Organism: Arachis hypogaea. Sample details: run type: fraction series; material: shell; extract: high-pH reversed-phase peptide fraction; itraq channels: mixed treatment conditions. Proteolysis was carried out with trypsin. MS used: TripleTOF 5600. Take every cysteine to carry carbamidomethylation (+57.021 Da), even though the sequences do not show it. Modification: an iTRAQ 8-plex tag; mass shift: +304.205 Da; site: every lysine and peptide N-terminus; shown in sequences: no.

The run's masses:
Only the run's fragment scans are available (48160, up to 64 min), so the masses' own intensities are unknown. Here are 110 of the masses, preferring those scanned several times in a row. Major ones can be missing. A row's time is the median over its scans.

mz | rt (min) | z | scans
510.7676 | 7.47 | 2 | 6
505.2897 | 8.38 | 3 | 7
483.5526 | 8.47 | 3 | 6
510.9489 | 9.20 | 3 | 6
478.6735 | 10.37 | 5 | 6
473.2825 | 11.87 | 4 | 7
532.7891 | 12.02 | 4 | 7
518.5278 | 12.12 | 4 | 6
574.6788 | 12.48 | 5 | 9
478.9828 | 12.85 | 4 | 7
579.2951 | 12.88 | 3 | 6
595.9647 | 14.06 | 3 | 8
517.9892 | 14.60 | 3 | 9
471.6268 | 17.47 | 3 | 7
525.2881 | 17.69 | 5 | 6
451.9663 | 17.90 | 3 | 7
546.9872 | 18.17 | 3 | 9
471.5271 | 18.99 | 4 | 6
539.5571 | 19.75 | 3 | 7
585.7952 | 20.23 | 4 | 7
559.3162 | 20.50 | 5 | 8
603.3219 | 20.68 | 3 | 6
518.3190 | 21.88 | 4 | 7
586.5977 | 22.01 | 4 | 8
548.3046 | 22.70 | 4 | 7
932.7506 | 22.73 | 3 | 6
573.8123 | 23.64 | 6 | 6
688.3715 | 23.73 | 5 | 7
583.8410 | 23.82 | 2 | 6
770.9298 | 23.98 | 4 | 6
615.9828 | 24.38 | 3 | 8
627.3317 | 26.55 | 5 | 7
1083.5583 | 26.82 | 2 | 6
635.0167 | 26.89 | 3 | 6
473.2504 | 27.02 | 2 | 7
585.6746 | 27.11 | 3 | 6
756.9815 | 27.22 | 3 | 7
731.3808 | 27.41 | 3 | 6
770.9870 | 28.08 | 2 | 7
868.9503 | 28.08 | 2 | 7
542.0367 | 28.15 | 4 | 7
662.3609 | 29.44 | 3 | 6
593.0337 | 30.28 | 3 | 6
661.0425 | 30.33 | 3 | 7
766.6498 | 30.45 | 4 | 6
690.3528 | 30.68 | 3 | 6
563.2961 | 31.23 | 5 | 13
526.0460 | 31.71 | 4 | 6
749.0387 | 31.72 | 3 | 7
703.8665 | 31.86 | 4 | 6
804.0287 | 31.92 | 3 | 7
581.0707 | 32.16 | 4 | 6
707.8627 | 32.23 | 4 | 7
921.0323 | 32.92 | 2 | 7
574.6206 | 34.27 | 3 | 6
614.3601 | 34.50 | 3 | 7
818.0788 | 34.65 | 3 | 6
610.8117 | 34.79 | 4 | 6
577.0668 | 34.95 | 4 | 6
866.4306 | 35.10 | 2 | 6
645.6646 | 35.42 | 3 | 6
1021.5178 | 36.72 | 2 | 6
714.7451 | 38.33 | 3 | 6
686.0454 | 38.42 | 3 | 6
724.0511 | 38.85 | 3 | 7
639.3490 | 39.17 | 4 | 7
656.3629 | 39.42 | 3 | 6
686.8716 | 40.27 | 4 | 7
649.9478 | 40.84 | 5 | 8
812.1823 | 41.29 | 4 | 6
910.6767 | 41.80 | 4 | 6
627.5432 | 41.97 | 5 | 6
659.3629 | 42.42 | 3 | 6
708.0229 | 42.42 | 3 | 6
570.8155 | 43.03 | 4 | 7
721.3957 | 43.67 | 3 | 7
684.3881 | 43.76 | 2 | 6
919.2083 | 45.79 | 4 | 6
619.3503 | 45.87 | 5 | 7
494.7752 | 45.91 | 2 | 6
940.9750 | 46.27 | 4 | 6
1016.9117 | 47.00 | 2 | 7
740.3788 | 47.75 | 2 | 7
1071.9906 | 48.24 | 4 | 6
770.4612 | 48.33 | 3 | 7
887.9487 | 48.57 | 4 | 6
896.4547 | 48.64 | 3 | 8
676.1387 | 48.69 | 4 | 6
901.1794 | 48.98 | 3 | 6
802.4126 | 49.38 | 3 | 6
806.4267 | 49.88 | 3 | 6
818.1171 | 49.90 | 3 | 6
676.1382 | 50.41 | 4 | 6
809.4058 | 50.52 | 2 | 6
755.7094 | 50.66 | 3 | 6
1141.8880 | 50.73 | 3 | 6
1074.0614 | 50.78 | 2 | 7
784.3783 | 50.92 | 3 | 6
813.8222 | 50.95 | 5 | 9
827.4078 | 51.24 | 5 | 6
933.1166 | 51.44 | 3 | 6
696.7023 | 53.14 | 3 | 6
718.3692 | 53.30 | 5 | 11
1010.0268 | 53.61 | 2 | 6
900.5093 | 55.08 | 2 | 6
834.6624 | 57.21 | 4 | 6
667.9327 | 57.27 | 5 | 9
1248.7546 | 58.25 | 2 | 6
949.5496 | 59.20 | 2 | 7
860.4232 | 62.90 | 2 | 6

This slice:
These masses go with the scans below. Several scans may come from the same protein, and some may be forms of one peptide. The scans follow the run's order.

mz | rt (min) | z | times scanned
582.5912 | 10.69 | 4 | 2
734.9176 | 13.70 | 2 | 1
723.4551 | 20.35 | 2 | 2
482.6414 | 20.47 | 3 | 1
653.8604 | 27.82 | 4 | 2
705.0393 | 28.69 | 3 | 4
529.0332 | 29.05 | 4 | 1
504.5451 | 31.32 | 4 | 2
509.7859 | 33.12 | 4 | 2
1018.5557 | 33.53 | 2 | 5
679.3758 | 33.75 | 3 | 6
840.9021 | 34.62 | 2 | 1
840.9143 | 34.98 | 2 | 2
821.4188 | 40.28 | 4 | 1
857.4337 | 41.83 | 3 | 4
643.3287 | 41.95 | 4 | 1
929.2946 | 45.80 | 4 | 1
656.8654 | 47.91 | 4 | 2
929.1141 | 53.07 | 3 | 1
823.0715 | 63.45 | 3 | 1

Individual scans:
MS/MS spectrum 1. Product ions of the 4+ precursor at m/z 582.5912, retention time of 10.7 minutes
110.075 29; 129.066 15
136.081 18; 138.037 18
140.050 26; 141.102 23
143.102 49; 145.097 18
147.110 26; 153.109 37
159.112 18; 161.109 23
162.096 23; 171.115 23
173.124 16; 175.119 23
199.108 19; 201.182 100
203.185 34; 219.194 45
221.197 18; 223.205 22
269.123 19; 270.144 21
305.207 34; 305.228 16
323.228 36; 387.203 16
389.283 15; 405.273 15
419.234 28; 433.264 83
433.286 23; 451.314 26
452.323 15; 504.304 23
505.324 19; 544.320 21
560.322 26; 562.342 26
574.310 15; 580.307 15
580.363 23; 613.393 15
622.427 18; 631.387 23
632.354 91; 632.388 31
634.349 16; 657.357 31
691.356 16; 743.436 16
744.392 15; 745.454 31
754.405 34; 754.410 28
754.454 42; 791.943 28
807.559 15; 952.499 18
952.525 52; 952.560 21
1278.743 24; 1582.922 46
Peak identities: y1 at 175.119; a1 at 405.273; y8-18^2 at 419.234; b1 at 433.264; b2 at 504.304; y5 at 560.322; PPSQAV internal at 580.307; y6 at 657.357; y11^2 at 743.436; b4 at 745.454; y7 at 754.410; y9 at 952.525; y12 at 1582.922
Peptide: QAQLPTKPTPPSQAVR - confident
From: Hyaluronan/mRNA-binding protein domain-containing protein (Ahy_A09g041712, A0A445BDJ1)

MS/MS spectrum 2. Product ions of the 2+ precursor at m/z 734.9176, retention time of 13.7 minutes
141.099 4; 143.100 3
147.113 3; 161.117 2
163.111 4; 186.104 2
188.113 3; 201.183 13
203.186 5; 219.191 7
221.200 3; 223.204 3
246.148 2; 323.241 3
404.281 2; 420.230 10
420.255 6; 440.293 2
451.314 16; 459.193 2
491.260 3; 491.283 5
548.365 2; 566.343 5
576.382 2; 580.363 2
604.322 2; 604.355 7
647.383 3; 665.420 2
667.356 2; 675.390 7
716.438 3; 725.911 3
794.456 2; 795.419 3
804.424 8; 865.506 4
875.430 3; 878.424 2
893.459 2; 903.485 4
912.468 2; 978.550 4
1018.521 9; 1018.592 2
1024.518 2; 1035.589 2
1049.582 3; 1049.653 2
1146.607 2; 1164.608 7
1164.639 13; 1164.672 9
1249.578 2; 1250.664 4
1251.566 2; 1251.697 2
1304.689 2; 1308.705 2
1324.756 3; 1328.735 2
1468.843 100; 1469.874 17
Peak identities: b1 at 420.230; y1 at 451.314; b2 at 491.283; y2 at 566.343; b3 at 604.355; y3 at 665.420; b4 at 675.390; precursor-18^2 at 725.911; y4 at 794.456; b5 at 804.424; y5 at 865.506; b6 at 903.485; b7 at 1018.521; precursor at 1468.843
Peptide: DALAEVDK - confident
From: V-type proton ATPase catalytic subunit A (Ahy_A04g021649, A0A445DLJ6)

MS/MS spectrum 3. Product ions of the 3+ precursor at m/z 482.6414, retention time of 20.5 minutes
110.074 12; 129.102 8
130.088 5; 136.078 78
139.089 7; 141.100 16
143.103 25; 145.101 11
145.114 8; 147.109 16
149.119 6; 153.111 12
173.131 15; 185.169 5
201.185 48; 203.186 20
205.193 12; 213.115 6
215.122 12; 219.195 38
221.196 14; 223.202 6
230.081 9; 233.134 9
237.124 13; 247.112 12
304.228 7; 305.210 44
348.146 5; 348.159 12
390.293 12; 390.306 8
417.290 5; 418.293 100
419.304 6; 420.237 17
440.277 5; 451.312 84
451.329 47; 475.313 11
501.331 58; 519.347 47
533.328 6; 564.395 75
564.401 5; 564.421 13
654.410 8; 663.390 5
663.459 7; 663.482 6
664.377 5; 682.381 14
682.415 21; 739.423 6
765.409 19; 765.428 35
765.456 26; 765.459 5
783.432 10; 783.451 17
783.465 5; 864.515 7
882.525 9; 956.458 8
Peak identities: immonium Y at 136.078; a1 at 390.306; b1 at 418.293; y1 at 451.312; b2-18 at 501.331; b2 at 519.347; y2 at 564.401; a3 at 654.410; y3 at 663.482; b3 at 682.415; b4-18 at 765.456; b4 at 783.451; b5-18 at 864.515; b5 at 882.525
Peptide: ITYTVIK - confident
From: V-type proton ATPase catalytic subunit A (Ahy_A04g021649, A0A445DLJ6)

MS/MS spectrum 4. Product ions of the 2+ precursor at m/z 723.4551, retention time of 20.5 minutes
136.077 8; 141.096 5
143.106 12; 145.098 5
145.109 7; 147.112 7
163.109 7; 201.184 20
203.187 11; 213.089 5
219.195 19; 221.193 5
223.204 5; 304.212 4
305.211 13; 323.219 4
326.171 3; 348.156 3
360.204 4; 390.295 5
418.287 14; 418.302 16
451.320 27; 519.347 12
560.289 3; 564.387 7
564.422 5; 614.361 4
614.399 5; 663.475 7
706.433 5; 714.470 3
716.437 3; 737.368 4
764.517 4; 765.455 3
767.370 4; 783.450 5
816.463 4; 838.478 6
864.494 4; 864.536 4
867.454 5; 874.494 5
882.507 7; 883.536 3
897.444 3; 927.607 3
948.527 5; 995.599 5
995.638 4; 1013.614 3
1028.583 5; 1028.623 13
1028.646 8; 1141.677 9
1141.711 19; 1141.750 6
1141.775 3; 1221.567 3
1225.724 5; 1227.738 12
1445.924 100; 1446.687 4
The same neutral mass as scan 3, at another charge and at about the same time. Recurring here: that scan's b1, b2, b4, b5, y1 and y3.
Peak identities: immonium Y at 136.077; tag ion at 305.211; a1 at 390.295; b1 at 418.302; y1 at 451.320; b2 at 519.347; y3 at 663.475; precursor-18^2 at 714.470; y4 at 764.517; b4-18 at 765.455; b4 at 783.450; b5 at 882.507; b6 at 995.599; y6 at 1028.623; precursor at 1445.924
Peptide: ITYTVIK - confident
From: V-type proton ATPase catalytic subunit A (Ahy_A04g021649, A0A445DLJ6)

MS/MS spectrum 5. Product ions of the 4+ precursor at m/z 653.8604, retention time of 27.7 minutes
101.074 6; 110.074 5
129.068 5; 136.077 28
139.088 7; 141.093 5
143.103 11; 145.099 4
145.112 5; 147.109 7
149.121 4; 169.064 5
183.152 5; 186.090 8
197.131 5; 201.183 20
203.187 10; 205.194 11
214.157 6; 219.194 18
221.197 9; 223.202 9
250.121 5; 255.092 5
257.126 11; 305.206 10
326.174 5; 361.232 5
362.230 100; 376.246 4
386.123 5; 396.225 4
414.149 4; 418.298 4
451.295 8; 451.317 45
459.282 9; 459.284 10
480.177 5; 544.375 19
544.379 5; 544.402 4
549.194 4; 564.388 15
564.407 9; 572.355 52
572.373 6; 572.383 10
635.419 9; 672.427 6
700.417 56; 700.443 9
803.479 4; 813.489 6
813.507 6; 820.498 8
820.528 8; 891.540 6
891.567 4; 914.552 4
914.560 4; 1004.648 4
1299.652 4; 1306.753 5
Peak identities: immonium Y at 136.077; AGQ internal at 257.126; b1 at 362.230; y1 at 451.317; b2 at 459.284; a3 at 544.375; y2 at 564.407; b3 at 572.373; b4 at 700.417; y5-17 at 803.479; b5 at 813.507; y5 at 820.528; y6 at 891.567; b6 at 914.560; y7 at 1004.648
Peptide: GPIQLTSN(+0.98)SNYQLAGQAIK - doubtful; or GPIQLTSNSN(+0.98)YQLAGQAIK - doubtful; or GPIQLTSNSNYQLAGQAIK via the M+1 peak - doubtful; or GPIQLTSNSNYQ(+0.98)LAGQAIK - doubtful
Deamidation and a 13C precursor both add about 1 Da.
From: Chitinase (Class II) (chi2;2, Q42515)

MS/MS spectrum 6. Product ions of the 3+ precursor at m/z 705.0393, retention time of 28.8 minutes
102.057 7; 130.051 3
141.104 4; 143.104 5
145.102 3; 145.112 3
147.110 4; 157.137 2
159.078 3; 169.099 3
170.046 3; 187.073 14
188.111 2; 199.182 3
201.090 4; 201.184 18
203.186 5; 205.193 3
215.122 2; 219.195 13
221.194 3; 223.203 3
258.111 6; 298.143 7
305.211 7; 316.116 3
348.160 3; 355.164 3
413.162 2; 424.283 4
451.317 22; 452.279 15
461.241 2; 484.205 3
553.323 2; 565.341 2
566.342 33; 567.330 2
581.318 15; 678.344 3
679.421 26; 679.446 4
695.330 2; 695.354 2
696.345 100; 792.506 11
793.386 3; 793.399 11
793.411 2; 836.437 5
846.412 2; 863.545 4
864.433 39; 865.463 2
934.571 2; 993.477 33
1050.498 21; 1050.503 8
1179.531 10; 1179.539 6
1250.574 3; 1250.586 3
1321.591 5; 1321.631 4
Peak identities: tag ion at 305.211; EDPA internal at 413.162; a1 at 424.283; y1 at 451.317; b1 at 452.279; a2 at 553.323; y2 at 566.342; b2 at 581.318; b3-18 at 678.344; y3 at 679.421; b3 at 696.345; y4 at 792.506; b4 at 793.399; a5 at 836.437; b5-18 at 846.412; y5 at 863.545; b5 at 864.433; y6 at 934.571; b6 at 993.477; b7 at 1050.503; b8 at 1179.539; b9 at 1250.586; b10 at 1321.631
Peptide: FEDPAEGEAALIDK - confident
From: V-type proton ATPase catalytic subunit A (Ahy_A04g021649, A0A445DLJ6)

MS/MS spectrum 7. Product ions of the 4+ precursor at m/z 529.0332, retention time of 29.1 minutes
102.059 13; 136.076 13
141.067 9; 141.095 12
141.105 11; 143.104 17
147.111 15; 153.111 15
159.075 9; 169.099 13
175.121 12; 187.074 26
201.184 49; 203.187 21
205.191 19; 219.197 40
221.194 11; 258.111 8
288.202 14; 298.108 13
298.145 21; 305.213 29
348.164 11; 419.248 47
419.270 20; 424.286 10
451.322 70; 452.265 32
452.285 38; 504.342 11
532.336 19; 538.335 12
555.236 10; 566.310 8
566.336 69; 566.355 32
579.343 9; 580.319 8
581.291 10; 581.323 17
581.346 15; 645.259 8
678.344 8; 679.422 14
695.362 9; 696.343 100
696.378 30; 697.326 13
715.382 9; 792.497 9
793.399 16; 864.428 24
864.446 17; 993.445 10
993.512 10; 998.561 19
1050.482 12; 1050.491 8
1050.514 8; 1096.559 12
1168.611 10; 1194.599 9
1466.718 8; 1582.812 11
Same neutral mass as scan 6, at another charge and at about the same time. Recurring here: scan 6's b2, b3, b4, b5, b7, y1, y2 and y3.
Peak identities: tag ion at 305.213; a1 at 424.286; y1 at 451.322; b1 at 452.285; PAEGEA internal at 555.236; y2 at 566.336; b2 at 581.323; b3-18 at 678.344; y3 at 679.422; b3 at 696.343; b4 at 793.399; b5 at 864.446; b7 at 1050.514
Peptide: FEDPAEGEAALIDK - confident
From: V-type proton ATPase catalytic subunit A (Ahy_A04g021649, A0A445DLJ6)

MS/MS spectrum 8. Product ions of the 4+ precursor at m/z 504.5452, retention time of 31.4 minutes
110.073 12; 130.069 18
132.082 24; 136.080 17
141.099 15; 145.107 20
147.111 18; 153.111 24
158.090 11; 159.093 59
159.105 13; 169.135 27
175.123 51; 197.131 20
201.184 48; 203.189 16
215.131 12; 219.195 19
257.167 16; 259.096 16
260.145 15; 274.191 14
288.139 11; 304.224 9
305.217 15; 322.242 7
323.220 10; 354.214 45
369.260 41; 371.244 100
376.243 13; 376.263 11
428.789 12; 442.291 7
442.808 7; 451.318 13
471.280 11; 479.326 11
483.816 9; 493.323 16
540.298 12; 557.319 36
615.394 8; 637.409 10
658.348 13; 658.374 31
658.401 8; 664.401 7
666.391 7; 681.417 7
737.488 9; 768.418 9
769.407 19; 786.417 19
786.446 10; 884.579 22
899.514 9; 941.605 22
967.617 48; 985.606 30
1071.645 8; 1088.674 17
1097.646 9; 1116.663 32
Peak identities: y1-17 at 158.090; immonium W at 159.093; PV-28 internal at 169.135; PV internal at 197.131; y2 at 274.191; y3-17 at 354.214; b1^2 at 369.260; y3 at 371.244; b3^2 at 493.323; y4-17 at 540.298; y4 at 557.319; y5 at 658.374; y6-18 at 768.418; y6-17 at 769.407; y6 at 786.417; b2 at 884.579; y7 at 899.514; b3-18 at 967.617; a4 at 1088.674; b4 at 1116.663
Peptide: KFTMLQTWPVR - confident
From: V-type proton ATPase catalytic subunit A (Ahy_A04g021649, A0A445DLJ6)

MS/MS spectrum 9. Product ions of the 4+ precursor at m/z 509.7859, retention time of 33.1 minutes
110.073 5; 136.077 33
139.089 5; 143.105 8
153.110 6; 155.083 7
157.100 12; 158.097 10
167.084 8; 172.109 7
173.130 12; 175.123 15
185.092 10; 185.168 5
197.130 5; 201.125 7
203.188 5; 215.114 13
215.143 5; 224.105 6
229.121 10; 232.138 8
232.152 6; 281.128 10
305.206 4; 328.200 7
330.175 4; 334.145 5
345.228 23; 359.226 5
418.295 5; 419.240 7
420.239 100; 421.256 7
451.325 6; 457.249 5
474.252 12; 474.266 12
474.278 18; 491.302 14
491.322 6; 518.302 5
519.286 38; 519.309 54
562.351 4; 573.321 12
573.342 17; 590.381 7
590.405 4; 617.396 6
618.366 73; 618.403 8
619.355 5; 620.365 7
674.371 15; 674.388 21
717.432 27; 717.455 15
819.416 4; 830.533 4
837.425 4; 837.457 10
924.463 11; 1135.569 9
Peak identities: immonium Y at 136.077; GP internal at 155.083; PS-18 internal at 167.084; TV-28 internal at 173.130; PS internal at 185.092; TV internal at 201.125; y2-17 at 215.114; y4-17^2 at 229.121; y2 at 232.138; y3-17 at 328.200; y3 at 345.228; b1 at 420.239; y4-17 at 457.249; y4 at 474.266; a2 at 491.322; b2 at 519.309; y5 at 573.342; a3 at 590.381; b3 at 618.366; y6 at 674.388; b4 at 717.455; b5 at 830.533; y7 at 837.457; y8 at 924.463; y11 at 1135.569
Peptide: DVVVLAGGPSYTVELGR - confident
From: Peroxidase (Ahy_A01g003432, A0A445ETI3)

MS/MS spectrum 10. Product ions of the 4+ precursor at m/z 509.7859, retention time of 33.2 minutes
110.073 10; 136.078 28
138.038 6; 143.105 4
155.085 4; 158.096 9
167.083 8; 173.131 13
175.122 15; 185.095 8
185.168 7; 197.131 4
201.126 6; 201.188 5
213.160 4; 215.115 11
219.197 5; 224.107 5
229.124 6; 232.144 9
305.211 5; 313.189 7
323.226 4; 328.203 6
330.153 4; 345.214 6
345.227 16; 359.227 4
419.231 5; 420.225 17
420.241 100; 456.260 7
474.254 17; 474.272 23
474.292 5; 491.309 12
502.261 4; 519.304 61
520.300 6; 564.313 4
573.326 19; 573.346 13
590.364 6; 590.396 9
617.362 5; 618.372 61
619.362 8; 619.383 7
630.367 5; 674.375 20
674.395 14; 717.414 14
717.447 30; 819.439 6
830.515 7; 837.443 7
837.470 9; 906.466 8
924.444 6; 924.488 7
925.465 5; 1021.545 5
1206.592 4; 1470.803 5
The same precursor as scan 9 and at about the same time. Shared peaks include scan 9's b3, b4, b5, y2, y3, y4, y6 and y7.
Peak identities: immonium Y at 136.078; TV-28 internal at 173.131; y1 at 175.122; TV internal at 201.126; VL internal at 213.160; y2-17 at 215.115; y4-17^2 at 229.124; y2 at 232.144; tag ion at 305.211; y3-17 at 328.203; y3 at 345.227; y7^2 at 419.231; b1 at 420.241; y4-18 at 456.260; y4 at 474.272; a2 at 491.309; y9-18^2 at 502.261; b2 at 519.304; y5 at 573.326; b3 at 618.372; y6 at 674.375; b4 at 717.447; y7-18 at 819.439; b5 at 830.515; y7 at 837.443; y8-18 at 906.466; y8 at 924.488; y9 at 1021.545; y12 at 1206.592
Peptide: DVVVLAGGPSYTVELGR - confident
From: Peroxidase (Ahy_A01g003432, A0A445ETI3)

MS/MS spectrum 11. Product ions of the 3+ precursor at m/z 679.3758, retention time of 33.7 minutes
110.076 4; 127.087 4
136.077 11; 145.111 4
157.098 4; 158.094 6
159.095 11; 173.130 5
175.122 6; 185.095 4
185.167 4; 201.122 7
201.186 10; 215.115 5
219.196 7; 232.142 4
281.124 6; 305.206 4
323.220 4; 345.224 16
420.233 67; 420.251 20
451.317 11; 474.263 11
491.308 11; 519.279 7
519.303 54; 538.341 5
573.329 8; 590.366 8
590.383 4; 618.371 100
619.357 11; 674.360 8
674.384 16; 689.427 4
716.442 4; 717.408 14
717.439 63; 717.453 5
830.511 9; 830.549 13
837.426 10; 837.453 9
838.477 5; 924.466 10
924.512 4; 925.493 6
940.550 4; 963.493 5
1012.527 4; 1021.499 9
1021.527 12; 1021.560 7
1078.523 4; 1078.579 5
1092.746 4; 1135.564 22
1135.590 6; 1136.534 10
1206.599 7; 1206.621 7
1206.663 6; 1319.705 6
Same neutral mass as scan 9, in a different charge state. Recurring here: scan 9's y2, y3, y4, y5, y6, y7, y8 and y11.
Peak identities: immonium Y at 136.077; y1-17 at 158.094; y1 at 175.122; TV internal at 201.122; y2-17 at 215.115; y2 at 232.142; y3 at 345.224; b1 at 420.233; y4 at 474.263; a2 at 491.308; b2 at 519.303; y5 at 573.329; a3 at 590.383; b3 at 618.371; y6 at 674.384; b4 at 717.439; b5 at 830.511; y7 at 837.453; y8 at 924.466; y9 at 1021.527; y11 at 1135.564; y12 at 1206.621; y13 at 1319.705
Peptide: DVVVLAGGPSYTVELGR - confident
From: Peroxidase (Ahy_A01g003432, A0A445ETI3)

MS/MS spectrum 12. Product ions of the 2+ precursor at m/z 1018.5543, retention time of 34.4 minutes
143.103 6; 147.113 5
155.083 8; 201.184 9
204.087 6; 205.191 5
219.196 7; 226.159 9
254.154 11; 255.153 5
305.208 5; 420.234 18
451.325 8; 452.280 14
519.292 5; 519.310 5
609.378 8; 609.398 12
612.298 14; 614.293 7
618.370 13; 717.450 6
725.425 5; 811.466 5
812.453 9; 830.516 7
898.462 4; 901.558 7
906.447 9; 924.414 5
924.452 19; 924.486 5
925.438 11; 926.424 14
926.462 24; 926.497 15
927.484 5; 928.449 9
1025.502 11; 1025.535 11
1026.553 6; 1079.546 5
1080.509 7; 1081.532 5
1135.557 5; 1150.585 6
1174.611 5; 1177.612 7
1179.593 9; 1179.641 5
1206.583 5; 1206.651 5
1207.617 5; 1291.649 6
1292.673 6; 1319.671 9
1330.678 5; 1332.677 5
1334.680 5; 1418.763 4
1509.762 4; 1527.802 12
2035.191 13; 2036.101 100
The same neutral mass as scan 11, in a different charge state. Shared peaks include scan 11's b1, b2, b3, b4, b5, y8 and y11.
Peak identities: tag ion at 305.208; b1 at 420.234; b2 at 519.310; b3 at 618.370; b4 at 717.450; b5 at 830.516; b6 at 901.558; y8-18 at 906.447; y8 at 924.486; y11 at 1135.557; y12 at 1206.583; y13 at 1319.671; y14 at 1418.763
Peptide: DVVVLAGGPSYTVELGR - fairly confident
From: Peroxidase (Ahy_A01g003432, A0A445ETI3)

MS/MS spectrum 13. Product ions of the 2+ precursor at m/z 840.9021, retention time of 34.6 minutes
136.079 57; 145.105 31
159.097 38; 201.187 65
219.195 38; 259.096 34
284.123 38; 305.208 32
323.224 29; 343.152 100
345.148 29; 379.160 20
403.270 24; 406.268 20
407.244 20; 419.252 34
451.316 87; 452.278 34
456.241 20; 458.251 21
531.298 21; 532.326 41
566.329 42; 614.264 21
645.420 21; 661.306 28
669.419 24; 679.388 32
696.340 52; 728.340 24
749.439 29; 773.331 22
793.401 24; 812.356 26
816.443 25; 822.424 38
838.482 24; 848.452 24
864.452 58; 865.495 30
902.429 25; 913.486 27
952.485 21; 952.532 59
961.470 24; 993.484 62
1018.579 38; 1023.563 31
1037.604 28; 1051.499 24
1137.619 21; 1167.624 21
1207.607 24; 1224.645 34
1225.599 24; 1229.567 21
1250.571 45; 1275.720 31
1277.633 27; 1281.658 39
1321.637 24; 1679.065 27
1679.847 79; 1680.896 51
Compared with scan 6, this peptide measures about 432.31 Da lighter. Shared peaks include that scan's b1, b3, b4, b5, b6, b9 and b10.
Peak identities: b1 at 452.278; b3 at 696.340; b4 at 793.401; b5 at 864.452; b6 at 993.484; y12 at 1229.567; b9 at 1250.571; b10 at 1321.637
Peptide: FEDPAEGEAALID - leaning
From: V-type proton ATPase catalytic subunit A (Ahy_A04g021649, A0A445DLJ6), if the peptide is right

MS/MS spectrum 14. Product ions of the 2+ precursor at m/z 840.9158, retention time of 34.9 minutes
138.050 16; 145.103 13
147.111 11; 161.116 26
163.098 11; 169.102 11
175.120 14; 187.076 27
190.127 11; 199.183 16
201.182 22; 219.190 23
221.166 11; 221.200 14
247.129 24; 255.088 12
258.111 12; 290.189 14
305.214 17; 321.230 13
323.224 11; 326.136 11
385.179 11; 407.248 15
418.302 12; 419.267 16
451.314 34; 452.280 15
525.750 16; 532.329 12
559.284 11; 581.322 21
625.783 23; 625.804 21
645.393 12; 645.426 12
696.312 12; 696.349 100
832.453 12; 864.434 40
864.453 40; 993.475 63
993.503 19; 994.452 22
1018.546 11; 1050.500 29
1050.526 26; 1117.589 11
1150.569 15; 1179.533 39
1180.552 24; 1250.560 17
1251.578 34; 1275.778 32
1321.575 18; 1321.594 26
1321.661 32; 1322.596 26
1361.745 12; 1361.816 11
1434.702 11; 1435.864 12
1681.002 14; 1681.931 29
Relative to scan 6, the neutral mass is about 432.28 Da lighter. The peaks in common include scan 6's b1, b2, b3, b5, b6, b7, b8 and b9.
Peak identities: y2 at 247.129; tag ion at 305.214; b1 at 452.280; b2 at 581.322; b3 at 696.349; b5 at 864.434; b6 at 993.475; b7 at 1050.500; b8 at 1179.533; b9 at 1250.560; b11 at 1434.702
Peptide: FEDPAEGEAALID - confident
From: V-type proton ATPase catalytic subunit A (Ahy_A04g021649, A0A445DLJ6)

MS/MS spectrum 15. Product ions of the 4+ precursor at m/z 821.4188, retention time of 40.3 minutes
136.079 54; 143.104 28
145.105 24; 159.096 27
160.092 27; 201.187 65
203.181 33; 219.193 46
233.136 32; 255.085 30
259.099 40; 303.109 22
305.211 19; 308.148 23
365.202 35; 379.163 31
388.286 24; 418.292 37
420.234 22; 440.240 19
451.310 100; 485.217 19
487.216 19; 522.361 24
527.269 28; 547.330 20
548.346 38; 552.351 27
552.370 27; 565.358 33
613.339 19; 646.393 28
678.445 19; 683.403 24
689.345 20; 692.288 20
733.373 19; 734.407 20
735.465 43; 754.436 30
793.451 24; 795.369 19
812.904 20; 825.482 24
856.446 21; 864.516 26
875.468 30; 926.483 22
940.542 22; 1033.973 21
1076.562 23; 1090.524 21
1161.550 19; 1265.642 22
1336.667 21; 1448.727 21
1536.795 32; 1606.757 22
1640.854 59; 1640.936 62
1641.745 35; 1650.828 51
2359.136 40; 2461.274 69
Peak identities: tag ion at 305.211; y1 at 451.310; b2 at 548.346; y2 at 552.370; y3 at 683.403; b11^2 at 733.373; y4 at 754.436; y5 at 825.482; b14^2 at 875.468; b11-17 at 1448.727; b12 at 1536.795; b13 at 1650.828; b19 at 2359.136
Peptide: SRPTVNSFASNANVFNSNFVAAMTK - fairly confident
From: Peroxidase (Ahy_A01g003432, A0A445ETI3)

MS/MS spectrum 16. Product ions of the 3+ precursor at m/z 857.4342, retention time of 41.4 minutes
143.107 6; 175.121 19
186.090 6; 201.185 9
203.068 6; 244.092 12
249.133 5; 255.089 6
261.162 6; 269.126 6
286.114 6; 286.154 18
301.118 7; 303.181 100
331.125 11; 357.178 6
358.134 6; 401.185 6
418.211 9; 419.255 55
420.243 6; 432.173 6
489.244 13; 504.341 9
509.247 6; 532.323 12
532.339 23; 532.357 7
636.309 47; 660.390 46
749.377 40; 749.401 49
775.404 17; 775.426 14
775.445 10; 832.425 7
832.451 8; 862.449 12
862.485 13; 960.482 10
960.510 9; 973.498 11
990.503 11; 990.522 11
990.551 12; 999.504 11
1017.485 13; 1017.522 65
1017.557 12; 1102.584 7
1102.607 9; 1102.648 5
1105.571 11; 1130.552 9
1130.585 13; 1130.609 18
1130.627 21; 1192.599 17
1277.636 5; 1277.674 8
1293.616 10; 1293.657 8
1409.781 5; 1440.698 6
Peak identities: y1 at 175.121; GQ internal at 186.090; SD internal at 203.068; QN(+0.98) internal at 244.092; LF internal at 261.162; y2-17 at 286.154; QN(+0.98)G internal at 301.118; y2 at 303.181; SDQ internal at 331.125; LQN(+0.98) internal at 357.178; N(+0.98)GQG internal at 358.134; y3-17 at 401.185; y3 at 418.211; b1 at 419.255; TSDQ internal at 432.173; y4 at 489.244; a2 at 504.341; b2 at 532.339; y5 at 636.309; b3 at 660.390; y6 at 749.401; b4 at 775.426; b5 at 832.451; y7 at 862.485; b6 at 960.510; y8-17 at 973.498; y8 at 990.551; b7-18 at 999.504; b7 at 1017.522; y9 at 1105.571; b8 at 1130.609; y10 at 1192.599; b9 at 1277.674; y11 at 1293.657; y12 at 1440.698
Peptide: NLQN(+0.98)GQGLFTSDQILFADQR - confident
From: Peroxidase (Ahy_A01g003432, A0A445ETI3)

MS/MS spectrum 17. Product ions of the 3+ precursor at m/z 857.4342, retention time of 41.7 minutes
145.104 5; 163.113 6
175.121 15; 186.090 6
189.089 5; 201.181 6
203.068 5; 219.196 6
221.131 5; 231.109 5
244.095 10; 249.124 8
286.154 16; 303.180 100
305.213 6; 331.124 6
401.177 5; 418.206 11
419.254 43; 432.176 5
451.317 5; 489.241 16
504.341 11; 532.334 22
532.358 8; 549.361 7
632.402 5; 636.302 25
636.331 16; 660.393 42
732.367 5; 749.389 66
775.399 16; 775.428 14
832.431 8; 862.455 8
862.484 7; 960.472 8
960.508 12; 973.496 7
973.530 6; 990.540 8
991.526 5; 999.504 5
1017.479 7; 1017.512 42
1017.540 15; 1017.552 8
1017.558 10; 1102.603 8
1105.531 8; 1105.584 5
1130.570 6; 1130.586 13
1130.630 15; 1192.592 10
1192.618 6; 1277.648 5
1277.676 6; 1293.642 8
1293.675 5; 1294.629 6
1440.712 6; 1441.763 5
The same precursor as scan 16 and at about the same time. Shared peaks include that scan's y5, y6, y7, y8, y9, y10, y11 and y12.
Peak identities: y1 at 175.121; TS internal at 189.089; SD internal at 203.068; QN(+0.98) internal at 244.095; FT internal at 249.124; y2-17 at 286.154; y2 at 303.180; tag ion at 305.213; SDQ internal at 331.124; y3-17 at 401.177; y3 at 418.206; b1 at 419.254; y4 at 489.241; a2 at 504.341; b2 at 532.334; a3 at 632.402; y5 at 636.302; b3 at 660.393; y6-17 at 732.367; y6 at 749.389; b4 at 775.428; b5 at 832.431; y7 at 862.484; b6 at 960.508; y8-17 at 973.496; y8 at 990.540; b7-18 at 999.504; b7 at 1017.540; y9 at 1105.584; b8 at 1130.630; y10 at 1192.592; b9 at 1277.676; y11 at 1293.642; y12 at 1440.712
Peptide: NLQN(+0.98)GQGLFTSDQILFADQR - confident
From: Peroxidase (Ahy_A01g003432, A0A445ETI3)

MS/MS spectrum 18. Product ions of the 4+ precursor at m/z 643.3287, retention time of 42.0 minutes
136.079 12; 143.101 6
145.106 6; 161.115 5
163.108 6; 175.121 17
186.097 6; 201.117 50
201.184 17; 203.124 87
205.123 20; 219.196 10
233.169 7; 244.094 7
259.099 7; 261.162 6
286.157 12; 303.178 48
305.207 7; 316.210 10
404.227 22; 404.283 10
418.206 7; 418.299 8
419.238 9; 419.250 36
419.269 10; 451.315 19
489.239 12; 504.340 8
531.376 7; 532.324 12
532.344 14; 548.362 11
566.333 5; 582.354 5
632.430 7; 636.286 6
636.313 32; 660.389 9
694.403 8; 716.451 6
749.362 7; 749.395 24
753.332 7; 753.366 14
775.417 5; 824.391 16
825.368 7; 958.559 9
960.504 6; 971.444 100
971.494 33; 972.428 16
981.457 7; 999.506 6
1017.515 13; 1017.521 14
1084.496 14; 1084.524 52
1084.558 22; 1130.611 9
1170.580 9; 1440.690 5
Same neutral mass as scan 16, in a different charge state. The peaks in common include scan 16's b8, y1, y2, y3, y4, y5, y6 and y12.
Peak identities: y1 at 175.121; y2 at 303.178; y3 at 418.206; b1 at 419.250; y4 at 489.239; a2 at 504.340; b2 at 532.344; y5 at 636.313; b3 at 660.389; y6 at 749.395; b4 at 775.417; b6 at 960.504; b7-18 at 999.506; b7 at 1017.521; b8 at 1130.611; y12 at 1440.690
Peptide: NLQN(+0.98)GQGLFTSDQILFADQR - fairly confident
From: Peroxidase (Ahy_A01g003432, A0A445ETI3)

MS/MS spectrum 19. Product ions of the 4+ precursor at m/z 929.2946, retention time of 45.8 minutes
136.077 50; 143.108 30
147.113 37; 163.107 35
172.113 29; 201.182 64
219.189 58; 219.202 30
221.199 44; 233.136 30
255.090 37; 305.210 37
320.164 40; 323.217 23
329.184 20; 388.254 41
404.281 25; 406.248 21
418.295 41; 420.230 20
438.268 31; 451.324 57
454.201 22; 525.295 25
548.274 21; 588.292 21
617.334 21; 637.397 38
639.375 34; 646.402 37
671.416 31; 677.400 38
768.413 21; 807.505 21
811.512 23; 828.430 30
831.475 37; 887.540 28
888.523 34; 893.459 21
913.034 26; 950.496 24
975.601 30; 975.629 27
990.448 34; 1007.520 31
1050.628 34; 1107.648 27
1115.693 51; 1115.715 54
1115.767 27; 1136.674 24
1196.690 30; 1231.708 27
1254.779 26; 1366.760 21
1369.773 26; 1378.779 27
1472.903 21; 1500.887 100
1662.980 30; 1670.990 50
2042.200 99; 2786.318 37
Peak identities: tag ion at 305.210; PGILG internal at 438.268; y1 at 451.324; b9^2 at 807.505; y12^2 at 831.475; b12^2 at 913.034; b3 at 975.629; y7 at 1115.715; b6-18 at 1254.779; y10-18 at 1472.903; b8 at 1500.887; b10 at 1670.990; y16 at 2042.200
Peptide: THKPLSVELGPGILGNIFDGIQRPLK via the M+2 peak - leaning; or THKPLSVELGPGILGN(+0.98)IFDGIQRPLK via the M+1 peak - doubtful
Deamidation and a 13C precursor both add about 1 Da.
From: V-type proton ATPase catalytic subunit A (Ahy_A04g021649, A0A445DLJ6)

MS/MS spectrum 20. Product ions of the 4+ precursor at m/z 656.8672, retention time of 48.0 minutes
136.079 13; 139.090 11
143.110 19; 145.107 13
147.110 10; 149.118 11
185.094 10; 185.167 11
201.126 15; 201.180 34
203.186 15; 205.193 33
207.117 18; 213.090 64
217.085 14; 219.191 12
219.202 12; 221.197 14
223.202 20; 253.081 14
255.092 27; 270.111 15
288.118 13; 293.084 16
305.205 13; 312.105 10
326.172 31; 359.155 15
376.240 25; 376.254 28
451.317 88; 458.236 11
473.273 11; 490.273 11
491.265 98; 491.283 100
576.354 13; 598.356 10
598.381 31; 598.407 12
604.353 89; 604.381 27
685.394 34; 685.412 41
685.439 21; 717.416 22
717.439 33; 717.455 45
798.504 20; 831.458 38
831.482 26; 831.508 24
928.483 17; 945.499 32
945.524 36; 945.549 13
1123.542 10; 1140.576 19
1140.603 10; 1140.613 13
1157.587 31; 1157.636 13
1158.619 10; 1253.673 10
Peak identities: ATD internal at 288.118; ATDA internal at 359.155; b1 at 376.254; y1 at 451.317; b2-18 at 473.273; b2 at 491.283; a3 at 576.354; y2 at 598.381; b3 at 604.353; y3 at 685.412; b4 at 717.439; y4 at 798.504; y13-18^2 at 831.458; b5 at 831.482; b6-17 at 928.483; y15-18^2 at 945.499; b6 at 945.524; b8-17 at 1140.576; b8 at 1157.587; b9-17 at 1253.673
Peptide: ADLINNPDLVATDAVISFK - confident
From: Chitinase (Class II) (chi2;2, Q42515)

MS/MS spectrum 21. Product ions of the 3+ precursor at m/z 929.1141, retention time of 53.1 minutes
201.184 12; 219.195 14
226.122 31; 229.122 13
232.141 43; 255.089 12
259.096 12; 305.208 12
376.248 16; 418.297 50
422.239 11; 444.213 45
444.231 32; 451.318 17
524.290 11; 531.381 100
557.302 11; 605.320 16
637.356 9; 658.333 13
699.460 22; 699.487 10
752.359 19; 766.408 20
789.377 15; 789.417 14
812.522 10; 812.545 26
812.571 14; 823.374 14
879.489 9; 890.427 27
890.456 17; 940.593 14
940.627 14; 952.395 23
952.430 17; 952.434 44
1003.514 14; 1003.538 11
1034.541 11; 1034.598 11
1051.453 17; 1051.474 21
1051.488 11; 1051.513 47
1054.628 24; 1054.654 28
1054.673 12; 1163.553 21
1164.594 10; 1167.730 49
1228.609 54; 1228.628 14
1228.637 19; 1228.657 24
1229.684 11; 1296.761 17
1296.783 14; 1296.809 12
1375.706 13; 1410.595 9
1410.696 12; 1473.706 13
Peak identities: y2 at 232.141; y4 at 444.213; y5 at 557.302; b3 at 605.320; b4 at 752.359; y7 at 789.377; y8 at 890.427; b6 at 952.434; y9 at 1003.514; b7 at 1051.513; b8 at 1164.594; y11 at 1228.637; y12 at 1375.706; y13-17 at 1473.706
Peptide: GNEM(+15.99)AEVLMDFPQLTMTLPDGR - confident
From: V-type proton ATPase catalytic subunit A (Ahy_A04g021649, A0A445DLJ6)

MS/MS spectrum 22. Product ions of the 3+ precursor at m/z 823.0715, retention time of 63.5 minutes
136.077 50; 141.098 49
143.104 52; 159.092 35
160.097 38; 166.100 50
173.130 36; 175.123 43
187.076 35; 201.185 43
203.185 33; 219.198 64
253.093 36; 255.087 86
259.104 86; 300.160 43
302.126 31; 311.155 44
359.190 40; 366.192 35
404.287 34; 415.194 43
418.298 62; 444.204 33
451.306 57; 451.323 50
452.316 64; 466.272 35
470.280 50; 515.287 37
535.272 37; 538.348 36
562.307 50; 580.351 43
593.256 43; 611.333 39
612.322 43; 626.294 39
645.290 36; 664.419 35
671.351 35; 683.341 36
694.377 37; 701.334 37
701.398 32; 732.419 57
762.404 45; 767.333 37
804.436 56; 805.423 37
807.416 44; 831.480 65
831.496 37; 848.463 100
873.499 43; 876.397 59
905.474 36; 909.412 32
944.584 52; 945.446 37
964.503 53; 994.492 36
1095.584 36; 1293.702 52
Peak identities: immonium Y at 136.077; b10^2 at 611.333; y6 at 767.333; b15-17^2 at 805.423; y8 at 909.412; y19^2 at 945.446
Peptide: GRGRGATGGFGGGYAAGYENER via the M+3 peak - tentative
From: Hyaluronan/mRNA-binding protein domain-containing protein (Ahy_A09g041712, A0A445BDJ1), if the peptide is right

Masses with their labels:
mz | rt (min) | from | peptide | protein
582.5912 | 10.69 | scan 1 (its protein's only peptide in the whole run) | QAQLPTKPTPPSQAVR | Hyaluronan/mRNA-binding protein domain-containing protein (A0A445BDJ1) (rests on one peptide)
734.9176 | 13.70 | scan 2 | DALAEVDK | V-type proton ATPase catalytic subunit A (A0A445DLJ6)
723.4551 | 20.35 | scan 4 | ITYTVIK | V-type proton ATPase catalytic subunit A (A0A445DLJ6)
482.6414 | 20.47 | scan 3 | ITYTVIK | V-type proton ATPase catalytic subunit A (A0A445DLJ6)
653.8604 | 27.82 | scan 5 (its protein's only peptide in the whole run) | GPIQLTSN(+0.98)SNYQLAGQAIK (uncertain) | chi2;2 (rests on one peptide)
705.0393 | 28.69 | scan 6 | FEDPAEGEAALIDK | V-type proton ATPase catalytic subunit A (A0A445DLJ6)
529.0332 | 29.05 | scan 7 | FEDPAEGEAALIDK | V-type proton ATPase catalytic subunit A (A0A445DLJ6)
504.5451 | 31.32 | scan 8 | KFTMLQTWPVR | V-type proton ATPase catalytic subunit A (A0A445DLJ6)
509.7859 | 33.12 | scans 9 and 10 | DVVVLAGGPSYTVELGR | Peroxidase (A0A445ETI3)
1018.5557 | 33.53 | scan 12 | DVVVLAGGPSYTVELGR | Peroxidase (A0A445ETI3)
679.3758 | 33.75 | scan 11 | DVVVLAGGPSYTVELGR | Peroxidase (A0A445ETI3)
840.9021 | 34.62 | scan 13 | FEDPAEGEAALID (uncertain) | V-type proton ATPase catalytic subunit A (A0A445DLJ6), if the peptide is right
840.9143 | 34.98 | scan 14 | FEDPAEGEAALID | V-type proton ATPase catalytic subunit A (A0A445DLJ6)
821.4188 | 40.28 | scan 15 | SRPTVNSFASNANVFNSNFVAAMTK | Peroxidase (A0A445ETI3)
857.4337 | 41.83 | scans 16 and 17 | NLQN(+0.98)GQGLFTSDQILFADQR | Peroxidase (A0A445ETI3)
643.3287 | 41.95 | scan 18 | NLQN(+0.98)GQGLFTSDQILFADQR | Peroxidase (A0A445ETI3)
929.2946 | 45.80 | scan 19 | THKPLSVELGPGILGNIFDGIQRPLK via the M+2 peak (uncertain) | V-type proton ATPase catalytic subunit A (A0A445DLJ6)
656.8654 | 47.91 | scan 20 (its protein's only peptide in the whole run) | ADLINNPDLVATDAVISFK | chi2;2 (rests on one peptide)
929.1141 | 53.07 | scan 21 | GNEM(+15.99)AEVLMDFPQLTMTLPDGR | V-type proton ATPase catalytic subunit A (A0A445DLJ6)
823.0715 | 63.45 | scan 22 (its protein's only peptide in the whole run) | GRGRGATGGFGGGYAAGYENER via the M+3 peak (uncertain) | Hyaluronan/mRNA-binding protein domain-containing protein (A0A445BDJ1), if the peptide is right (rests on one peptide)

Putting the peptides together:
- Scans 2, 3, 4, 6, 7, 8, 14, 19 and 21: 7 peptides of V-type proton ATPase catalytic subunit A (Ahy_A04g021649, A0A445DLJ6). These scans cover residues 169-194, 288-298, 367-388, 586-593, 653-659 and 674-687 of its 707 residues. Scan 13 may belong here too.
- Scans 5 and 20: 2 peptides of Chitinase (Class II) (chi2;2, Q42515). These scans cover residues 137-174 of its 264 residues.
- Scans 9, 10, 11, 12, 15, 16, 17 and 18: 3 peptides of Peroxidase (Ahy_A01g003432, A0A445ETI3). These scans cover residues 136-152 and 260-304 of its 325 residues.